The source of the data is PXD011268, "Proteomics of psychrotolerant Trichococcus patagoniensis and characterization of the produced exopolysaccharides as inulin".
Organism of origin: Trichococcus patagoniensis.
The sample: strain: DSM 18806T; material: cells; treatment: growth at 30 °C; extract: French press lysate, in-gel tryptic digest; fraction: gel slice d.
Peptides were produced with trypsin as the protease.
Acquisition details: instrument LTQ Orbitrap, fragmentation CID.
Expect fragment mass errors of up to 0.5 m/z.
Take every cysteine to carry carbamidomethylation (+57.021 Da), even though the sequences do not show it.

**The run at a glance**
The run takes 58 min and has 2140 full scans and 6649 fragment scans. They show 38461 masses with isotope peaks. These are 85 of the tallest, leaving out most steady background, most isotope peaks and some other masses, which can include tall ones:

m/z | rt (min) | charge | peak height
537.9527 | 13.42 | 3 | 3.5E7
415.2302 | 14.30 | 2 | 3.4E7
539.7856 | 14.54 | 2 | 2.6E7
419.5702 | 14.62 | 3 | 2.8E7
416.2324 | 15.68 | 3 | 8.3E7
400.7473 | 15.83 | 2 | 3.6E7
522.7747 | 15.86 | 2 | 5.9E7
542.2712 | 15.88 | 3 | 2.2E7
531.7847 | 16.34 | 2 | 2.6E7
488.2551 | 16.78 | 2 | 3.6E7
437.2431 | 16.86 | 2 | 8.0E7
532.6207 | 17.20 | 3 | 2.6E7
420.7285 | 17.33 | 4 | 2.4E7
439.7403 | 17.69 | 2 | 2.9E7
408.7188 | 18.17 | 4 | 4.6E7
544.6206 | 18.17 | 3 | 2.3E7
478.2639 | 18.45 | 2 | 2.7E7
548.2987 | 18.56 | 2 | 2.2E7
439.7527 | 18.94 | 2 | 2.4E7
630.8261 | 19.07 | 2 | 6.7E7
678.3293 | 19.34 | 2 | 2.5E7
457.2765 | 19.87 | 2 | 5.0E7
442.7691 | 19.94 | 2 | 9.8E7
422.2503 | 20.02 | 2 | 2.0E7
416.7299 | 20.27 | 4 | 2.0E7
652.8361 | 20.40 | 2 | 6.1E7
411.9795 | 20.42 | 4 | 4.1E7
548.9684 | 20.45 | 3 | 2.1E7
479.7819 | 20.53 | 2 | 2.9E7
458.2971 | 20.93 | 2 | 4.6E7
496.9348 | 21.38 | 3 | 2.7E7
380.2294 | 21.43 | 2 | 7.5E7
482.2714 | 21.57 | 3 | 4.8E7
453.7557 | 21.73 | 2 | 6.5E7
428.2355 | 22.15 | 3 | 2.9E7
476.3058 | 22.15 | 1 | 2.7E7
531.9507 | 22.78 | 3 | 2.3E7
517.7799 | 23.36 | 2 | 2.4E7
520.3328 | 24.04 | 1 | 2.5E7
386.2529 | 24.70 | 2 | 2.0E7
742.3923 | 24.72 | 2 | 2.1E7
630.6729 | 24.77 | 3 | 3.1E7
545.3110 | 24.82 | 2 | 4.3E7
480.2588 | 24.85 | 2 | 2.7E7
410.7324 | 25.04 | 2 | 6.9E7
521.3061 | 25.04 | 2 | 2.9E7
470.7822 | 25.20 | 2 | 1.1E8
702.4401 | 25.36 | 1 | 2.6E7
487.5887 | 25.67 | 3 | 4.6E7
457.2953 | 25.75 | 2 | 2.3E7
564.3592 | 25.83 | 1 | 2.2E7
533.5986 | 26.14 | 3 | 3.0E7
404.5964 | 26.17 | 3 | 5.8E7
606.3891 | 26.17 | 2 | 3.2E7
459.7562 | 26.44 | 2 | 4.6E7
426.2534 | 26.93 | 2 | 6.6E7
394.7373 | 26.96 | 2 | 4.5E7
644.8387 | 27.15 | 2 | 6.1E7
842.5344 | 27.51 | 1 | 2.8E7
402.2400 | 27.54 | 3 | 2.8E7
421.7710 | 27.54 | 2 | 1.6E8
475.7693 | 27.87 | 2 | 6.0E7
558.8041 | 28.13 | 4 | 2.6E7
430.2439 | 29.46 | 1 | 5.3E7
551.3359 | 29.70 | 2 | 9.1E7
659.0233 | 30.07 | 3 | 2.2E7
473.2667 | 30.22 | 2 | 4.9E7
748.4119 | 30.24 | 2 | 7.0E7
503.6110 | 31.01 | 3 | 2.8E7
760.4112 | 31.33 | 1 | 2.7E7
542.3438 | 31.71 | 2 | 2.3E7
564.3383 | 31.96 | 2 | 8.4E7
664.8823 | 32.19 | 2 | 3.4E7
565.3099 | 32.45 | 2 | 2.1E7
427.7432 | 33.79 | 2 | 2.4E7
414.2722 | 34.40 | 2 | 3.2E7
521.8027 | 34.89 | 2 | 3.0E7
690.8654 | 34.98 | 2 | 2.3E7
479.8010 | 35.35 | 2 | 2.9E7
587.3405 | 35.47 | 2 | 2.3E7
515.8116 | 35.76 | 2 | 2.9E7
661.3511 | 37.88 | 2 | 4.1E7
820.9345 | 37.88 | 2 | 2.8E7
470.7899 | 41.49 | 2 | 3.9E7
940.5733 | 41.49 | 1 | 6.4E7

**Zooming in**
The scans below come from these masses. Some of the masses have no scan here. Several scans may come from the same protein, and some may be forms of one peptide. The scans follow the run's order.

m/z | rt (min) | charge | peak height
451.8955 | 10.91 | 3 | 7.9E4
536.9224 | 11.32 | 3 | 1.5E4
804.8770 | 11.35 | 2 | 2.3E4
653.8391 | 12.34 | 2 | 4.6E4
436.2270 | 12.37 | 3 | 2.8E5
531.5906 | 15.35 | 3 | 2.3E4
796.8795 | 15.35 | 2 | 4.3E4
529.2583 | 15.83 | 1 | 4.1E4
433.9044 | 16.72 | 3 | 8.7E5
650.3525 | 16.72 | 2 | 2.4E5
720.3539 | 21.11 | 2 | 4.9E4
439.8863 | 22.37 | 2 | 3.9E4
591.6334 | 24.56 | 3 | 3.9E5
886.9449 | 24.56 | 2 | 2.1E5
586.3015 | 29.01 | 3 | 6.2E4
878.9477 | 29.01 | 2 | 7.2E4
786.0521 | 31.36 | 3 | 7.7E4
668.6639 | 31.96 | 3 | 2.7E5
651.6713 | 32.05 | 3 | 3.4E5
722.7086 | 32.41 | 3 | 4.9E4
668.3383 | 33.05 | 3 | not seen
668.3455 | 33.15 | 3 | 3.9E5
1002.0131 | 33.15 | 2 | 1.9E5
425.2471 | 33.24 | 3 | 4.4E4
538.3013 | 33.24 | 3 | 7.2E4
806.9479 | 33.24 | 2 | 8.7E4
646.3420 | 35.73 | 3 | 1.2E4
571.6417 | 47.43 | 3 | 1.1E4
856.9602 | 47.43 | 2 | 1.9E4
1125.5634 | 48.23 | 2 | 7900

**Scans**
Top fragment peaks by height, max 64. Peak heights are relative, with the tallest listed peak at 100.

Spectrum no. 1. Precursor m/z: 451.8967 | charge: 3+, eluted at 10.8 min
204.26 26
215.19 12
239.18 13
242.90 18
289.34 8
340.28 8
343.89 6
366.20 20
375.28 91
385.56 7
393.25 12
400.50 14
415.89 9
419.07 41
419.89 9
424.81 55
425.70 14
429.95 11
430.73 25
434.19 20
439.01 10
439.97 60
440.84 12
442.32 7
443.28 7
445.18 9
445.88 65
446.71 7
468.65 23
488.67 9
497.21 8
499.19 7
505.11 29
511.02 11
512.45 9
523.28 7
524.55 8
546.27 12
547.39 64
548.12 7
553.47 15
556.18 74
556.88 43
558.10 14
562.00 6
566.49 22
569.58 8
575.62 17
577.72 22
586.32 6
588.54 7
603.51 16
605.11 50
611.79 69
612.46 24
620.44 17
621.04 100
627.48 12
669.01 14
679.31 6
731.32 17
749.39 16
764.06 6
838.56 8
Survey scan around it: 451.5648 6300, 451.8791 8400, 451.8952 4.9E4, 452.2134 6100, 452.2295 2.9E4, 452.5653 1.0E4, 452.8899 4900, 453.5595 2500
Matched peaks:
b2 242.90
y7++ 375.28
b4 442.32
precursor-H2O+++ 445.88
y5 505.11
b9++ 511.02
y10++ 556.18
b10++ 575.62
b5 605.11
y11++ 621.04
y7 749.39
Leading candidate: IEKAYPM[Oxidation]TAEGK
Conf.: very strong
Lower-ranked matches: none

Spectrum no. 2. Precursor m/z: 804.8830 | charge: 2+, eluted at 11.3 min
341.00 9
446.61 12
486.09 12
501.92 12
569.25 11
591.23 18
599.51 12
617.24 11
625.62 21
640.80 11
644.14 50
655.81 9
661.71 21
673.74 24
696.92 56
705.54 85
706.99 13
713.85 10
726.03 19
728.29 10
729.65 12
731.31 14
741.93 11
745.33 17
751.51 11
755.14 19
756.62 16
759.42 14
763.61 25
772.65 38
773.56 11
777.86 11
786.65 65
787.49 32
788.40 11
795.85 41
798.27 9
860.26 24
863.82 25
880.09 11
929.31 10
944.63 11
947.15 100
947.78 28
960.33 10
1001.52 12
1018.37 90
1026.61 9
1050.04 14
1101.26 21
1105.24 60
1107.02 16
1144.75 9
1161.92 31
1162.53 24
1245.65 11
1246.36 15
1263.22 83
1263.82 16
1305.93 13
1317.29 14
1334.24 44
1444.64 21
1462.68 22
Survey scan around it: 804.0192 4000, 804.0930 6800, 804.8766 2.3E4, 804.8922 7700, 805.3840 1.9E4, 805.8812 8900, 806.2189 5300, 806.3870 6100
Matched peaks:
b5-H2O 486.09
y4 501.92
b6 591.23
b7-H2O 644.14
y13++ 705.54
y6-NH3 728.29
b8-H2O 731.31
y6 745.33
y14++ 755.14
precursor-H2O++ 795.85
y7 860.26
y8-H2O 929.31
y8 947.15
b10-H2O 960.33
y9 1018.37
y10 1105.24
y11 1162.53
y12-NH3 1246.36
y12 1263.22
b13 1334.24
b14-H2O 1444.64
b14 1462.68
Leading candidate: VVM[Oxidation]TGSASDNENLQK
Conf.: very strong
Lower-ranked matches: none

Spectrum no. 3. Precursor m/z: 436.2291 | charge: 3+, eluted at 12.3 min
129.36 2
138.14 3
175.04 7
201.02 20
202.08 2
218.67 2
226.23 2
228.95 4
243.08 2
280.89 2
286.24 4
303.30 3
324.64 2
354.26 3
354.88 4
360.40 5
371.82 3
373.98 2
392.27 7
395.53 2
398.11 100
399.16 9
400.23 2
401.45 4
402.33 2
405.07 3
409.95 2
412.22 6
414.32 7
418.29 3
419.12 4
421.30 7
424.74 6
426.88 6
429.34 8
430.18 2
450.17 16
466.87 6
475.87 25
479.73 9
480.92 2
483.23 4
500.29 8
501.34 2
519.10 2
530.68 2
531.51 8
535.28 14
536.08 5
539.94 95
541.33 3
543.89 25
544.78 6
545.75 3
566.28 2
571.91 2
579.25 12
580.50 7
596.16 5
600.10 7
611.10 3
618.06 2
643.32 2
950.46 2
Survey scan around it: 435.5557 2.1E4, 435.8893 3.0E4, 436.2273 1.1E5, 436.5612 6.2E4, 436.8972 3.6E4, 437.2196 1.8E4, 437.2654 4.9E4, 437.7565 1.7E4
Matched peaks:
y1 175.04
a2 201.02
b2 228.95
y2 303.30
y9+++ 398.11
b7++ 429.34
y3 450.17
y7++ 475.87
y8++ 539.94
y4 579.25
b5 600.10
y7 950.46
Leading candidate: DIKNEKEFQR
Conf.: very strong
Lower-ranked matches: none

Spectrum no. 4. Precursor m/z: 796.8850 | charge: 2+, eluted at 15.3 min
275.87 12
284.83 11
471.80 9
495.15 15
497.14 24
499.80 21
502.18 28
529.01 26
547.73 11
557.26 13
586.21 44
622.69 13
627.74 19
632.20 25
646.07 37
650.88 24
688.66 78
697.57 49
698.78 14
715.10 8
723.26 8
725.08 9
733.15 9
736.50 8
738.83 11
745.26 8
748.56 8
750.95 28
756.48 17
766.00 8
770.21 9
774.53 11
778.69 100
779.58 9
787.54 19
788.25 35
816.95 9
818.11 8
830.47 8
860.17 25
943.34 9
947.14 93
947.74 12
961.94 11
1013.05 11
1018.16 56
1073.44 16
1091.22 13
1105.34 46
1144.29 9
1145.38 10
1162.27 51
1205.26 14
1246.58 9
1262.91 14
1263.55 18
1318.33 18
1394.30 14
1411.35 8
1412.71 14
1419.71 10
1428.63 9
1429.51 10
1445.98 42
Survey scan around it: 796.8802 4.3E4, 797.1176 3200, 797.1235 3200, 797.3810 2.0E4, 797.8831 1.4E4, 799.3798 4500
Relative to scan 2, the neutral mass is about 16.00 Da lighter. The peaks in common include that scan's y4, y6, y7, y8, y9, y10, y11 and y12. Moved by the same mass, divided by the ion's charge: scan 2's b13 to 1318.33, y13++ to 697.57.
Matched peaks:
y4 502.18
y12++ 632.20
b7 646.07
y13-H2O++ 688.66
y13++ 697.57
b8-H2O 715.10
b8 733.15
y6 745.26
precursor-H2O++ 787.54
y7 860.17
y8 947.14
y9 1018.16
b11 1091.22
y10 1105.34
y11-H2O 1144.29
y11 1162.27
b12 1205.26
y12 1263.55
b13 1318.33
y13 1394.30
b14-NH3 1429.51
Leading candidate: VVMTGSASDNENLQK
Conf.: very strong
Lower-ranked matches: none

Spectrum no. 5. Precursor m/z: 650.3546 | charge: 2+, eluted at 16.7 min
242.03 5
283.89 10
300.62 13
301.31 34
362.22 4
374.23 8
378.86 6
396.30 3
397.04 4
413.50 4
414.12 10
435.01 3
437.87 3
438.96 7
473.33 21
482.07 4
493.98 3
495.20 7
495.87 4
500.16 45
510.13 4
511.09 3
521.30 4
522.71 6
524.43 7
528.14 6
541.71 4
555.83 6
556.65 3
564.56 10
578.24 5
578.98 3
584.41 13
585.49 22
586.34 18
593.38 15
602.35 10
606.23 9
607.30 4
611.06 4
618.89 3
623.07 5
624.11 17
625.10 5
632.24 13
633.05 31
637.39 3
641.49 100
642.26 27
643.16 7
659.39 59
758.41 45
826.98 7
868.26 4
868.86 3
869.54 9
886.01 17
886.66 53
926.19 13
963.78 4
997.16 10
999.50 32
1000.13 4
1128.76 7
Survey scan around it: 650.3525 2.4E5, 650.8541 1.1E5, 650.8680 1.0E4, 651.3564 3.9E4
Matched peaks:
b3-NH3 283.89
b3 301.31
y3 374.23
b4-H2O 396.30
b4-NH3 397.04
b4 414.12
y4 473.33
y9++ 500.16
y5-H2O or y11-H2O++ 584.41
y11++ 593.38
y5 602.35
precursor-H2O++ 641.49
y6 659.39
y7 758.41
y8-NH3 869.54
y8 886.66
b9 926.19
y9 999.50
y10 1128.76
Leading candidate: NGEIQVGEVAKR
Conf.: very strong
Lower-ranked matches: none

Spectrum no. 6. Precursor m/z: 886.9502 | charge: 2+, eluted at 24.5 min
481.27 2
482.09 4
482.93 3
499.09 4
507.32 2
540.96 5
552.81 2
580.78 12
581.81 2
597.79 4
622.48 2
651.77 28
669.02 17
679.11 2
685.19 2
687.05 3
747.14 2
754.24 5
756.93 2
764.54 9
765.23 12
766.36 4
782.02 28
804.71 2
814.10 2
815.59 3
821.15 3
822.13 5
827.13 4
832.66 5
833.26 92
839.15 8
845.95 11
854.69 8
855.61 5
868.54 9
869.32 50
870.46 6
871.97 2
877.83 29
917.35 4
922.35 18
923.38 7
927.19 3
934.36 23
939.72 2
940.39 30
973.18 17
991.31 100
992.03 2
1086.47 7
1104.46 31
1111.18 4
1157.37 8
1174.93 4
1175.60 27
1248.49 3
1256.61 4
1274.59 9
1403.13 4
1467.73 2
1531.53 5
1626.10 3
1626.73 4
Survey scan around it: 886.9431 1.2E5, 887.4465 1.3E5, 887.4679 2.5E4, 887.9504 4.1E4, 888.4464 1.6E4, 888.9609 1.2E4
Matched peaks:
b5-H2O 481.27
b5-NH3 482.09
b5 499.09
y4 507.32
b7 669.02
y6 679.11
a8 754.24
b8-NH3 765.23
y8 833.26
b9 839.15
precursor-H2O++ 877.83
y9-NH3 917.35
b10-H2O 922.35
y9 934.36
b10 940.39
y10 991.31
y11-H2O 1086.47
y11 1104.46
y12-H2O 1157.37
y12 1175.60
b14-H2O 1248.49
y13-H2O 1256.61
y13 1274.59
y16 1531.53
Leading candidate: QIGAEVAIGTPGGDM[Oxidation]NVK
Conf.: very strong
Lower-ranked matches: none

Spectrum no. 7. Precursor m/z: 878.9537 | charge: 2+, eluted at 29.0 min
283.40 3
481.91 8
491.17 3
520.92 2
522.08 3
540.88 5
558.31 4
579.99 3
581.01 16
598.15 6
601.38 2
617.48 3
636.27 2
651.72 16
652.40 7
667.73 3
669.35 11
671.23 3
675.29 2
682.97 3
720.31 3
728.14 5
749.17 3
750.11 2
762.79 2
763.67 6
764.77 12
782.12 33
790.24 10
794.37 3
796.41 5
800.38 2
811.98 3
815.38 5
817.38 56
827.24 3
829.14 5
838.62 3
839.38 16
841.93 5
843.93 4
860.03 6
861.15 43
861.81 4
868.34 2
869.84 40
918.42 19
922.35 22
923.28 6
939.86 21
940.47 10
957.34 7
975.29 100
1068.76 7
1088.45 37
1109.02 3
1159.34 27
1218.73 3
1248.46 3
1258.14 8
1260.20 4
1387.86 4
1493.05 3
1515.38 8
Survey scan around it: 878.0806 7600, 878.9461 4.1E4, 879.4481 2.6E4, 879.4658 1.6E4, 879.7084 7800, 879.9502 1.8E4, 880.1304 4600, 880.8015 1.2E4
Compared with scan 6, the neutral mass is about 15.99 Da lighter. The peaks in common include scan 6's b7, b9 and b10. Shifted by that mass: that scan's y4 to 491.17, y8 to 817.38, y9 to 918.42, y10 to 975.29, y11 to 1088.45.
Matched peaks:
b5-NH3 481.91
y4 491.17
b6 598.15
b7-NH3 652.40
b7 669.35
y7 720.31
b8 782.12
y8-NH3 800.38
y8 817.38
b9 839.38
precursor-H2O++ 869.84
y9 918.42
b10-H2O 922.35
b10 940.47
y10-H2O 957.34
y10 975.29
y11 1088.45
y12 1159.34
b14-H2O 1248.46
y16 1515.38
Leading candidate: QIGAEVAIGTPGGDMNVK
Conf.: very strong
Lower-ranked matches: none

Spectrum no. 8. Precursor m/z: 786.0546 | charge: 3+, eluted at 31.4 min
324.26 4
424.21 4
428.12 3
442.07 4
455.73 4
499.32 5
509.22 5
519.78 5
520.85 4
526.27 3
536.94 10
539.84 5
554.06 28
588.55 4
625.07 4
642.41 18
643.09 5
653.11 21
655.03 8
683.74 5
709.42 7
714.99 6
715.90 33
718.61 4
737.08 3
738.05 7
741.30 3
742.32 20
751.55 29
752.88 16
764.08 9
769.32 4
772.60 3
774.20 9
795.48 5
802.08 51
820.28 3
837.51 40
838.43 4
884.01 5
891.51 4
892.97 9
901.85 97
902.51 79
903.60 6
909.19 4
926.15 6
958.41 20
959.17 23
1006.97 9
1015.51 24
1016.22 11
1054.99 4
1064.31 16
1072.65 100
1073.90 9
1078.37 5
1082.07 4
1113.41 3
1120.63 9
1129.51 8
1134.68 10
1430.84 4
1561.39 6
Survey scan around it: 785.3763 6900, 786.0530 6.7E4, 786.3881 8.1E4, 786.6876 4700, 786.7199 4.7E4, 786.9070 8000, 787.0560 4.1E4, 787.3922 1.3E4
Matched peaks:
b4-NH3 424.21
y7++ 455.73
y8++ 499.32
y11++ 642.41
b14-H2O++ 714.99
y12++ 715.90
y13-H2O++ 742.32
y13++ 751.55
y6 795.48
y14++ 802.08
y15++ 837.51
y16-H2O++ 892.97
y16++ 901.85
y17++ 958.41
y18-NH3++ or y18-H2O++ 1006.97
y18++ 1015.51
y19++ 1072.65
y20++ 1129.51
y12 1430.84
Leading candidate: VLNNIEATAFGNDSDVKETYR
Conf.: very strong
Lower-ranked matches: none

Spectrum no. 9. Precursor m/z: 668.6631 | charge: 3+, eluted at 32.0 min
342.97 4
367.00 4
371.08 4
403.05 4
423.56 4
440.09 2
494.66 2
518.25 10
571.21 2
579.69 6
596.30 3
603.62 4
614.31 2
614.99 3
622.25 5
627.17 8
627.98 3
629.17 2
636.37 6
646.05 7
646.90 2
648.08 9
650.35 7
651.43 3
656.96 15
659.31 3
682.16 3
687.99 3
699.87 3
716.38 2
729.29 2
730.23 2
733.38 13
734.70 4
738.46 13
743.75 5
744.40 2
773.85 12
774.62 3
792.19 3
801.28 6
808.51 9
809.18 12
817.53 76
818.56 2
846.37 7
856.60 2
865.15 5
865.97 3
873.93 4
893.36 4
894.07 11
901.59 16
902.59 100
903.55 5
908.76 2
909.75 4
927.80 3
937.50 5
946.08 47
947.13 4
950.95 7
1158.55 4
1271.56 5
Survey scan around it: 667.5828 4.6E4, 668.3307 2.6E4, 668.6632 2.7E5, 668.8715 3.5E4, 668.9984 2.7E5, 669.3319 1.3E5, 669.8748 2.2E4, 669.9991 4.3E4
Matched peaks:
b4 371.08
y3 403.05
y4 518.25
b11++ 579.69
b12++ 636.37
y6 733.38
y12++ 738.46
y13++ 773.85
y14-H2O++ 808.51
y14++ 817.53
y7 846.37
y15++ 873.93
y16++ 902.59
y17++ 946.08
b11 1158.55
b12 1271.56
Leading candidate: ISGISALDHYTLSQDNNR
Conf.: very strong
Lower-ranked matches: none

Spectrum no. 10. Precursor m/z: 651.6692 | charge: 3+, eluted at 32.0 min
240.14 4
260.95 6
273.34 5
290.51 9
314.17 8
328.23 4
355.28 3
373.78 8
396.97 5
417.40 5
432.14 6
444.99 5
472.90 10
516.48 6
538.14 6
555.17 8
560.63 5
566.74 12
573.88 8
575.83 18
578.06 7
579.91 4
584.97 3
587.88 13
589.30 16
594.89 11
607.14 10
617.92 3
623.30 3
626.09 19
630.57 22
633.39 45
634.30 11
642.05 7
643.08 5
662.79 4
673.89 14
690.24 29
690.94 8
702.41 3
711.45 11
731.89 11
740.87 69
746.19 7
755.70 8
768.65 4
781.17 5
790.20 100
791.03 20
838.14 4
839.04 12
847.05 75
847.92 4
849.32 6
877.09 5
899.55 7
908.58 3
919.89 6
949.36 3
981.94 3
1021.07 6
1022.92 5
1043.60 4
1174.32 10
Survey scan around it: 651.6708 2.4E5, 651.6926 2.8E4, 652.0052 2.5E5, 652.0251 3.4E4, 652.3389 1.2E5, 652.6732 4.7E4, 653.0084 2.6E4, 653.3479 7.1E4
Matched peaks:
y3 417.40
y5 589.30
b11++ 626.09
y11++ 642.05
b12-H2O++ 673.89
y12++ 690.24
y6 702.41
b13++ 711.45
y13-H2O++ 731.89
y13++ 740.87
y14++ 790.20
y15++ 847.05
b8 949.36
Leading candidate: M[Oxidation]LLVTPYDKSSIGDIER
Conf.: very strong
Lower-ranked matches: none

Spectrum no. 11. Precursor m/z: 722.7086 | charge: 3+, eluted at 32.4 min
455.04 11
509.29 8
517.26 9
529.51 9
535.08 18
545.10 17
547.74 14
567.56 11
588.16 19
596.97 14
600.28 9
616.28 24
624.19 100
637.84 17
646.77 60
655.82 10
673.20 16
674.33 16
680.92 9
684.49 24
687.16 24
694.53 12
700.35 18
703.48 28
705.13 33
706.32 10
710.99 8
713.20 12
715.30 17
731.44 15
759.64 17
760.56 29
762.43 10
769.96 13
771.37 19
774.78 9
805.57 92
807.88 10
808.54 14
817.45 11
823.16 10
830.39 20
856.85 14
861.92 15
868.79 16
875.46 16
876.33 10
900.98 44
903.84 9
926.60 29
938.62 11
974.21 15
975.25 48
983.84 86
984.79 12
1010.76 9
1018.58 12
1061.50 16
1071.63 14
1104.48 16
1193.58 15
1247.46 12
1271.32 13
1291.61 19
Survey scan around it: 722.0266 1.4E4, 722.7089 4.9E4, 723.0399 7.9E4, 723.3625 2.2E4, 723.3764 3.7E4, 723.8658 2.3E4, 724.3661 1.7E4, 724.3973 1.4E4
Matched peaks:
y4-NH3 517.26
b11++ 596.97
b12++ 646.77
b13++ 703.48
y13++ 705.13
b15++ or y14-H2O++ 760.56
y8 875.46
y8 13C 876.33
y18++ 983.84
b12 1291.61
Leading candidate: VTDELAQNHIAVNGGIMEVR
Conf.: moderate
Lower-ranked matches: none

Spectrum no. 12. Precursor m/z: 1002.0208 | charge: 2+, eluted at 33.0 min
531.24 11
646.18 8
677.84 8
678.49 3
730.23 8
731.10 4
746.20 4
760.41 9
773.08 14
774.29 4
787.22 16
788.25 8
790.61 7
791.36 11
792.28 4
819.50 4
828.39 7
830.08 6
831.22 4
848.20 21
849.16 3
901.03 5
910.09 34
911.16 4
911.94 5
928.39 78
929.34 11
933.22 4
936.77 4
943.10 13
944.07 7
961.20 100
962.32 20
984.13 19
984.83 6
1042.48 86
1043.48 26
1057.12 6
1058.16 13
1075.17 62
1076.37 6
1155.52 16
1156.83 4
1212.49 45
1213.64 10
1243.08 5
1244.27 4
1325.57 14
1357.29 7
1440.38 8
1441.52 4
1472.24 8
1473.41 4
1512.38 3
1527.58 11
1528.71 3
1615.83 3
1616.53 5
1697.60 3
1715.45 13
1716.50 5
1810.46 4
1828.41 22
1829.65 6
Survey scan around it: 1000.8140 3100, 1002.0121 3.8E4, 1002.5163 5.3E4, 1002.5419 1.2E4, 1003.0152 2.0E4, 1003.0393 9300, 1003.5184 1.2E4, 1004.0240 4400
Matched peaks:
y5 531.24
y6 646.18
y7 760.41
b7-H2O 773.08
b7 791.36
b7 13C 792.28
y16++ 828.39
b8-H2O 830.08
b8 848.20
b8 13C 849.16
y17++ 910.09
y9 928.39
y9 13C 929.34
b9 961.20
b9 13C 962.32
y10 1042.48
y10 13C 1043.48
b10 1075.17
y11 1155.52
y12 1212.49
y12 13C 1213.64
y13 1325.57
y15 1527.58
y15 13C 1528.71
b16 1616.53
b17-H2O 1697.60
b17 1715.45
b17 13C 1716.50
Leading candidate: AIYQSDLGINPANDGSVIR
Conf.: very strong
Lower-ranked matches: none

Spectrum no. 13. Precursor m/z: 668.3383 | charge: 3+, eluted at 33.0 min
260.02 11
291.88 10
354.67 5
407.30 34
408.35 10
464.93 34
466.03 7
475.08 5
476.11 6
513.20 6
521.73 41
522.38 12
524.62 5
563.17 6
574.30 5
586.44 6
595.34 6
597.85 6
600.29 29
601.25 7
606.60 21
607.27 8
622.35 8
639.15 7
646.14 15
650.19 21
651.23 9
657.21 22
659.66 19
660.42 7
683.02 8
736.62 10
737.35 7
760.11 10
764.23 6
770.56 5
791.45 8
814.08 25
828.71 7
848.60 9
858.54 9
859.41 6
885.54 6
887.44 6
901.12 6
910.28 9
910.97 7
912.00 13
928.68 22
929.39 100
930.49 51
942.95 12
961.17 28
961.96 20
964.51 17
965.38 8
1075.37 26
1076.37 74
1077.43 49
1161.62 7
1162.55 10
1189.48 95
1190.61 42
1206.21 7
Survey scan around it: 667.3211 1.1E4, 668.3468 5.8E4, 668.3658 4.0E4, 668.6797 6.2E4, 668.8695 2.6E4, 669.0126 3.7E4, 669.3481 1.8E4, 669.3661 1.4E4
Same neutral mass as scan 12, in a different charge state and at about the same time. Recurring here: that scan's b7, b9, b10, y6 and y7.
Matched peaks:
y9++ 464.93
b4 476.11
y10++ 521.73
b5 563.17
y12-H2O++ 597.85
y12++ 606.60
b12++ 622.35
y6 646.14
a6 650.19
b14++ 736.62
y7 760.11
y15++ 764.23
b7 791.45
b17++ 858.54
y17++ or y9-H2O 910.28
b9 961.17
b10 1075.37
Leading candidate: AIYQSDLGINPANDGSVIR
Conf.: strong
Lower-ranked matches: none

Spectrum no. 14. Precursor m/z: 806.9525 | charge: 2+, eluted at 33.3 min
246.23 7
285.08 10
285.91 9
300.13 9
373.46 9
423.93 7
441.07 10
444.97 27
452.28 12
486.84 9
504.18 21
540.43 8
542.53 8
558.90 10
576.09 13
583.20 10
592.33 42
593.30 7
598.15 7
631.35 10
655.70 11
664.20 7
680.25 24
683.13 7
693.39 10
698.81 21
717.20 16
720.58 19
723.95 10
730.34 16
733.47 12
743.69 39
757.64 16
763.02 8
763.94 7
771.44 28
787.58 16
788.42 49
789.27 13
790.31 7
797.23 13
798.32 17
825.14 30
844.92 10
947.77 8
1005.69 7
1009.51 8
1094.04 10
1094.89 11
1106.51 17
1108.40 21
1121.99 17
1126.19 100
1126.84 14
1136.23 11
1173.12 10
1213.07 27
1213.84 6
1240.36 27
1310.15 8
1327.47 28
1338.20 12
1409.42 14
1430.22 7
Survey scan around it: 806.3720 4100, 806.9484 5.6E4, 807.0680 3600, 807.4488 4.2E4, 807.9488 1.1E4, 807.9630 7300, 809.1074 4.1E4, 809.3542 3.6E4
Matched peaks:
b5 486.84
y5 558.90
y12-H2O++ 598.15
y13++ 664.20
b7-NH3 680.25
y8 788.42
y8 13C 789.27
b8 825.14
b12-NH3 or y11-H2O 1108.40
y11 1126.19
b13 1240.36
y13 1327.47
Leading candidate: TAINSPIQGTAADIIK
Conf.: strong
Lower-ranked matches: none

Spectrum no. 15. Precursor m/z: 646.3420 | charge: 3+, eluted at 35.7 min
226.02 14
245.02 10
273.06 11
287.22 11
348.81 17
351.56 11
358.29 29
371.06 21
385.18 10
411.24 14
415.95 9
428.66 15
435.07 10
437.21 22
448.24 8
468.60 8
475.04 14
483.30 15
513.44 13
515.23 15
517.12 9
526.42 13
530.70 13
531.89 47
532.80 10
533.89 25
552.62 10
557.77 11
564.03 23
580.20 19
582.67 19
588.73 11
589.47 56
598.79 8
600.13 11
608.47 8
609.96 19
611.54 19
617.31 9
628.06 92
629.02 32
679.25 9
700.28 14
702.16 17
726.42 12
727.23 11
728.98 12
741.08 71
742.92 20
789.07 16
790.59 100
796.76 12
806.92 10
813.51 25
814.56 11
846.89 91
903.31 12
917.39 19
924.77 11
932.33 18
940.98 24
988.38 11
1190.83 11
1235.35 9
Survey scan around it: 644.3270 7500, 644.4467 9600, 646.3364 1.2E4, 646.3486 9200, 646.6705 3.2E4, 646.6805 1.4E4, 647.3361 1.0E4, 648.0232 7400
Relative to scan 10, this peptide measures about 15.98 Da lighter. The peaks in common include scan 10's y6, y13++, y14++ and y15++.
Matched peaks:
b2 245.02
y6++ 351.56
y6 702.16
y13++ 741.08
y7 789.07
y14++ 790.59
y15++ 846.89
y16++ 903.31
b11 1235.35
Leading candidate: MLLVTPYDKSSIGDIER
Conf.: very strong
Lower-ranked matches: none

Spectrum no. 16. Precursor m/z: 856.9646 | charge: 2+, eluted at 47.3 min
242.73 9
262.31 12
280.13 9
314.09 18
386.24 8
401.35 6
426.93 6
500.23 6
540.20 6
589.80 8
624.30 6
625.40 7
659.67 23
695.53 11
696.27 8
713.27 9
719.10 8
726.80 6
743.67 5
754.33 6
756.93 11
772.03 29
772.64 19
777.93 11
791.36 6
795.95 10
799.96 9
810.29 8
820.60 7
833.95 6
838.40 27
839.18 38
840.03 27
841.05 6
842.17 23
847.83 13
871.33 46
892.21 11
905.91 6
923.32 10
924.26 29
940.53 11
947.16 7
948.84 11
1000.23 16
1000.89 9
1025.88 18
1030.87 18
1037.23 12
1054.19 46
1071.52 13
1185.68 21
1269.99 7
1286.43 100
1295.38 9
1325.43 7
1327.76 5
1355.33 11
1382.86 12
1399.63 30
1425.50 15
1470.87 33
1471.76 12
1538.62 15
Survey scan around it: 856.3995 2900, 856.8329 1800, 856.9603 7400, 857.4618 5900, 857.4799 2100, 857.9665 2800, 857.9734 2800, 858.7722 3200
Matched peaks:
b2 242.73
b3 314.09
y3 401.35
b4 426.93
a5 500.23
b6-H2O 624.30
b7-NH3 696.27
b7 713.27
y13-H2O++ 726.80
y6-H2O 754.33
y14++ 799.96
b8 842.17
precursor-H2O++ 847.83
y7 871.33
b9-H2O 923.32
b9-NH3 924.26
y8 1000.23
b10-NH3 1037.23
b10 1054.19
y9 1071.52
y10 1185.68
y11 1286.43
b12-NH3 1295.38
y12 1399.63
b13 1425.50
y13 1470.87
y13 13C 1471.76
b14 1538.62
Leading candidate: NQAITNAEVIEELIR
Conf.: very strong
Lower-ranked matches: none

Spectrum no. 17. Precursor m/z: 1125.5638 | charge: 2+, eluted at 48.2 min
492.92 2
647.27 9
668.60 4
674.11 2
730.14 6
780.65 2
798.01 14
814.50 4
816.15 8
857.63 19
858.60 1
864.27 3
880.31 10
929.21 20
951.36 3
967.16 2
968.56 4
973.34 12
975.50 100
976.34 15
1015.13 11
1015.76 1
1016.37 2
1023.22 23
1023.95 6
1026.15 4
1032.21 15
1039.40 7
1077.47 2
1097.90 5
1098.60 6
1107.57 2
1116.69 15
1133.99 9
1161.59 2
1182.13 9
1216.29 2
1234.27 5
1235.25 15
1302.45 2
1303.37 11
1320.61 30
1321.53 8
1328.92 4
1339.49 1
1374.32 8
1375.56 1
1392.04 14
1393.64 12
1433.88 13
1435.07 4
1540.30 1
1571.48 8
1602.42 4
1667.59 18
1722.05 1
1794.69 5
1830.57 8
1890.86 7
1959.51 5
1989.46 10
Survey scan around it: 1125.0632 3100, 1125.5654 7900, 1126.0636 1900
Matched peaks:
y5 647.27
b8 816.15
y7 857.63
y7 13C 858.60
b9 929.21
b10-H2O 968.56
y18++ 975.50
y19-H2O++ 1023.22
y19++ 1032.21
y10-H2O 1098.60
y12 1320.61
y12 13C 1321.53
y13 1433.88
y13 13C 1435.07
y15 1667.59
Leading candidate: DALPNASFIGFTGTPIDLEDR picked at isotope +1
Conf.: very strong
Lower-ranked matches: none

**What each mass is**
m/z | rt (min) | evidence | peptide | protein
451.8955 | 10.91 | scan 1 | IEKAYPM[Oxidation]TAEGK | greA
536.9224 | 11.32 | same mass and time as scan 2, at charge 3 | VVM[Oxidation]TGSASDNENLQK | Type I restriction enzyme endonuclease subunit (A0A2T5IL25)
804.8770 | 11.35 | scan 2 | VVM[Oxidation]TGSASDNENLQK | Type I restriction enzyme endonuclease subunit (A0A2T5IL25)
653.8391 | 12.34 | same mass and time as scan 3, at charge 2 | DIKNEKEFQR | atpC
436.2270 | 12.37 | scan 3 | DIKNEKEFQR | atpC
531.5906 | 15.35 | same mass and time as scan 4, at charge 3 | VVMTGSASDNENLQK | Type I restriction enzyme endonuclease subunit (A0A2T5IL25)
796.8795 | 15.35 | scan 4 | VVMTGSASDNENLQK | Type I restriction enzyme endonuclease subunit (A0A2T5IL25)
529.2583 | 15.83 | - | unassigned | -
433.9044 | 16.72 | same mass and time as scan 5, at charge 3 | NGEIQVGEVAKR | dnaK
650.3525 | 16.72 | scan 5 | NGEIQVGEVAKR | dnaK
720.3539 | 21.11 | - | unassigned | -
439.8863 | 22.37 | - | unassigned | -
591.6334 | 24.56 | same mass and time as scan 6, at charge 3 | QIGAEVAIGTPGGDM[Oxidation]NVK | greA
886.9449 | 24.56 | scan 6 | QIGAEVAIGTPGGDM[Oxidation]NVK | greA
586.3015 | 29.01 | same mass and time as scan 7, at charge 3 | QIGAEVAIGTPGGDMNVK | greA
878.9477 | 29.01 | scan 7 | QIGAEVAIGTPGGDMNVK | greA
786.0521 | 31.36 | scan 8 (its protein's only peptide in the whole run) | VLNNIEATAFGNDSDVKETYR | Uncharacterized protein (A0A2T5IM57) (rests on one peptide)
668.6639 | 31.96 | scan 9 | ISGISALDHYTLSQDNNR | gatD
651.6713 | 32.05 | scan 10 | M[Oxidation]LLVTPYDKSSIGDIER | frr
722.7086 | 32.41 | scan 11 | VTDELAQNHIAVNGGIMEVR (uncertain) | atpC, if the peptide is right
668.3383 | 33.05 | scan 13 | AIYQSDLGINPANDGSVIR | frr
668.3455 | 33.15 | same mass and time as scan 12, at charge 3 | AIYQSDLGINPANDGSVIR | frr
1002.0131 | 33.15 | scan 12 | AIYQSDLGINPANDGSVIR | frr
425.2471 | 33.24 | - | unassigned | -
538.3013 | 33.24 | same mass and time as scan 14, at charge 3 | TAINSPIQGTAADIIK | polA
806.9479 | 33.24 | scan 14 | TAINSPIQGTAADIIK | polA
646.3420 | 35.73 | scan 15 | MLLVTPYDKSSIGDIER | frr
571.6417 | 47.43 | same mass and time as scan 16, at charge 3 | NQAITNAEVIEELIR | Type I restriction enzyme endonuclease subunit (A0A2T5IL25)
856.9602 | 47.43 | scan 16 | NQAITNAEVIEELIR | Type I restriction enzyme endonuclease subunit (A0A2T5IL25)
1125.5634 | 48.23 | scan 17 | DALPNASFIGFTGTPIDLEDR picked at isotope +1 | Type I restriction enzyme endonuclease subunit (A0A2T5IL25)

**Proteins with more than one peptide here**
- Scans 1, 6 and 7: 2 peptides of Transcription elongation factor GreA (greA, A0A2T5IR97). These scans cover residues 2-13 and 135-152 of its 159 residues.
- Scans 2, 4, 16 and 17: 3 peptides of Type I restriction enzyme endonuclease subunit (C8U37_10870, A0A2T5IL25). These scans cover residues 466-486, 626-640 and 941-955 of its 1082 residues.
- Scans 10, 12, 13 and 15: 2 peptides of Ribosome-recycling factor (frr, A0A2T5IKA4). These scans cover residues 64-99 of its 185 residues.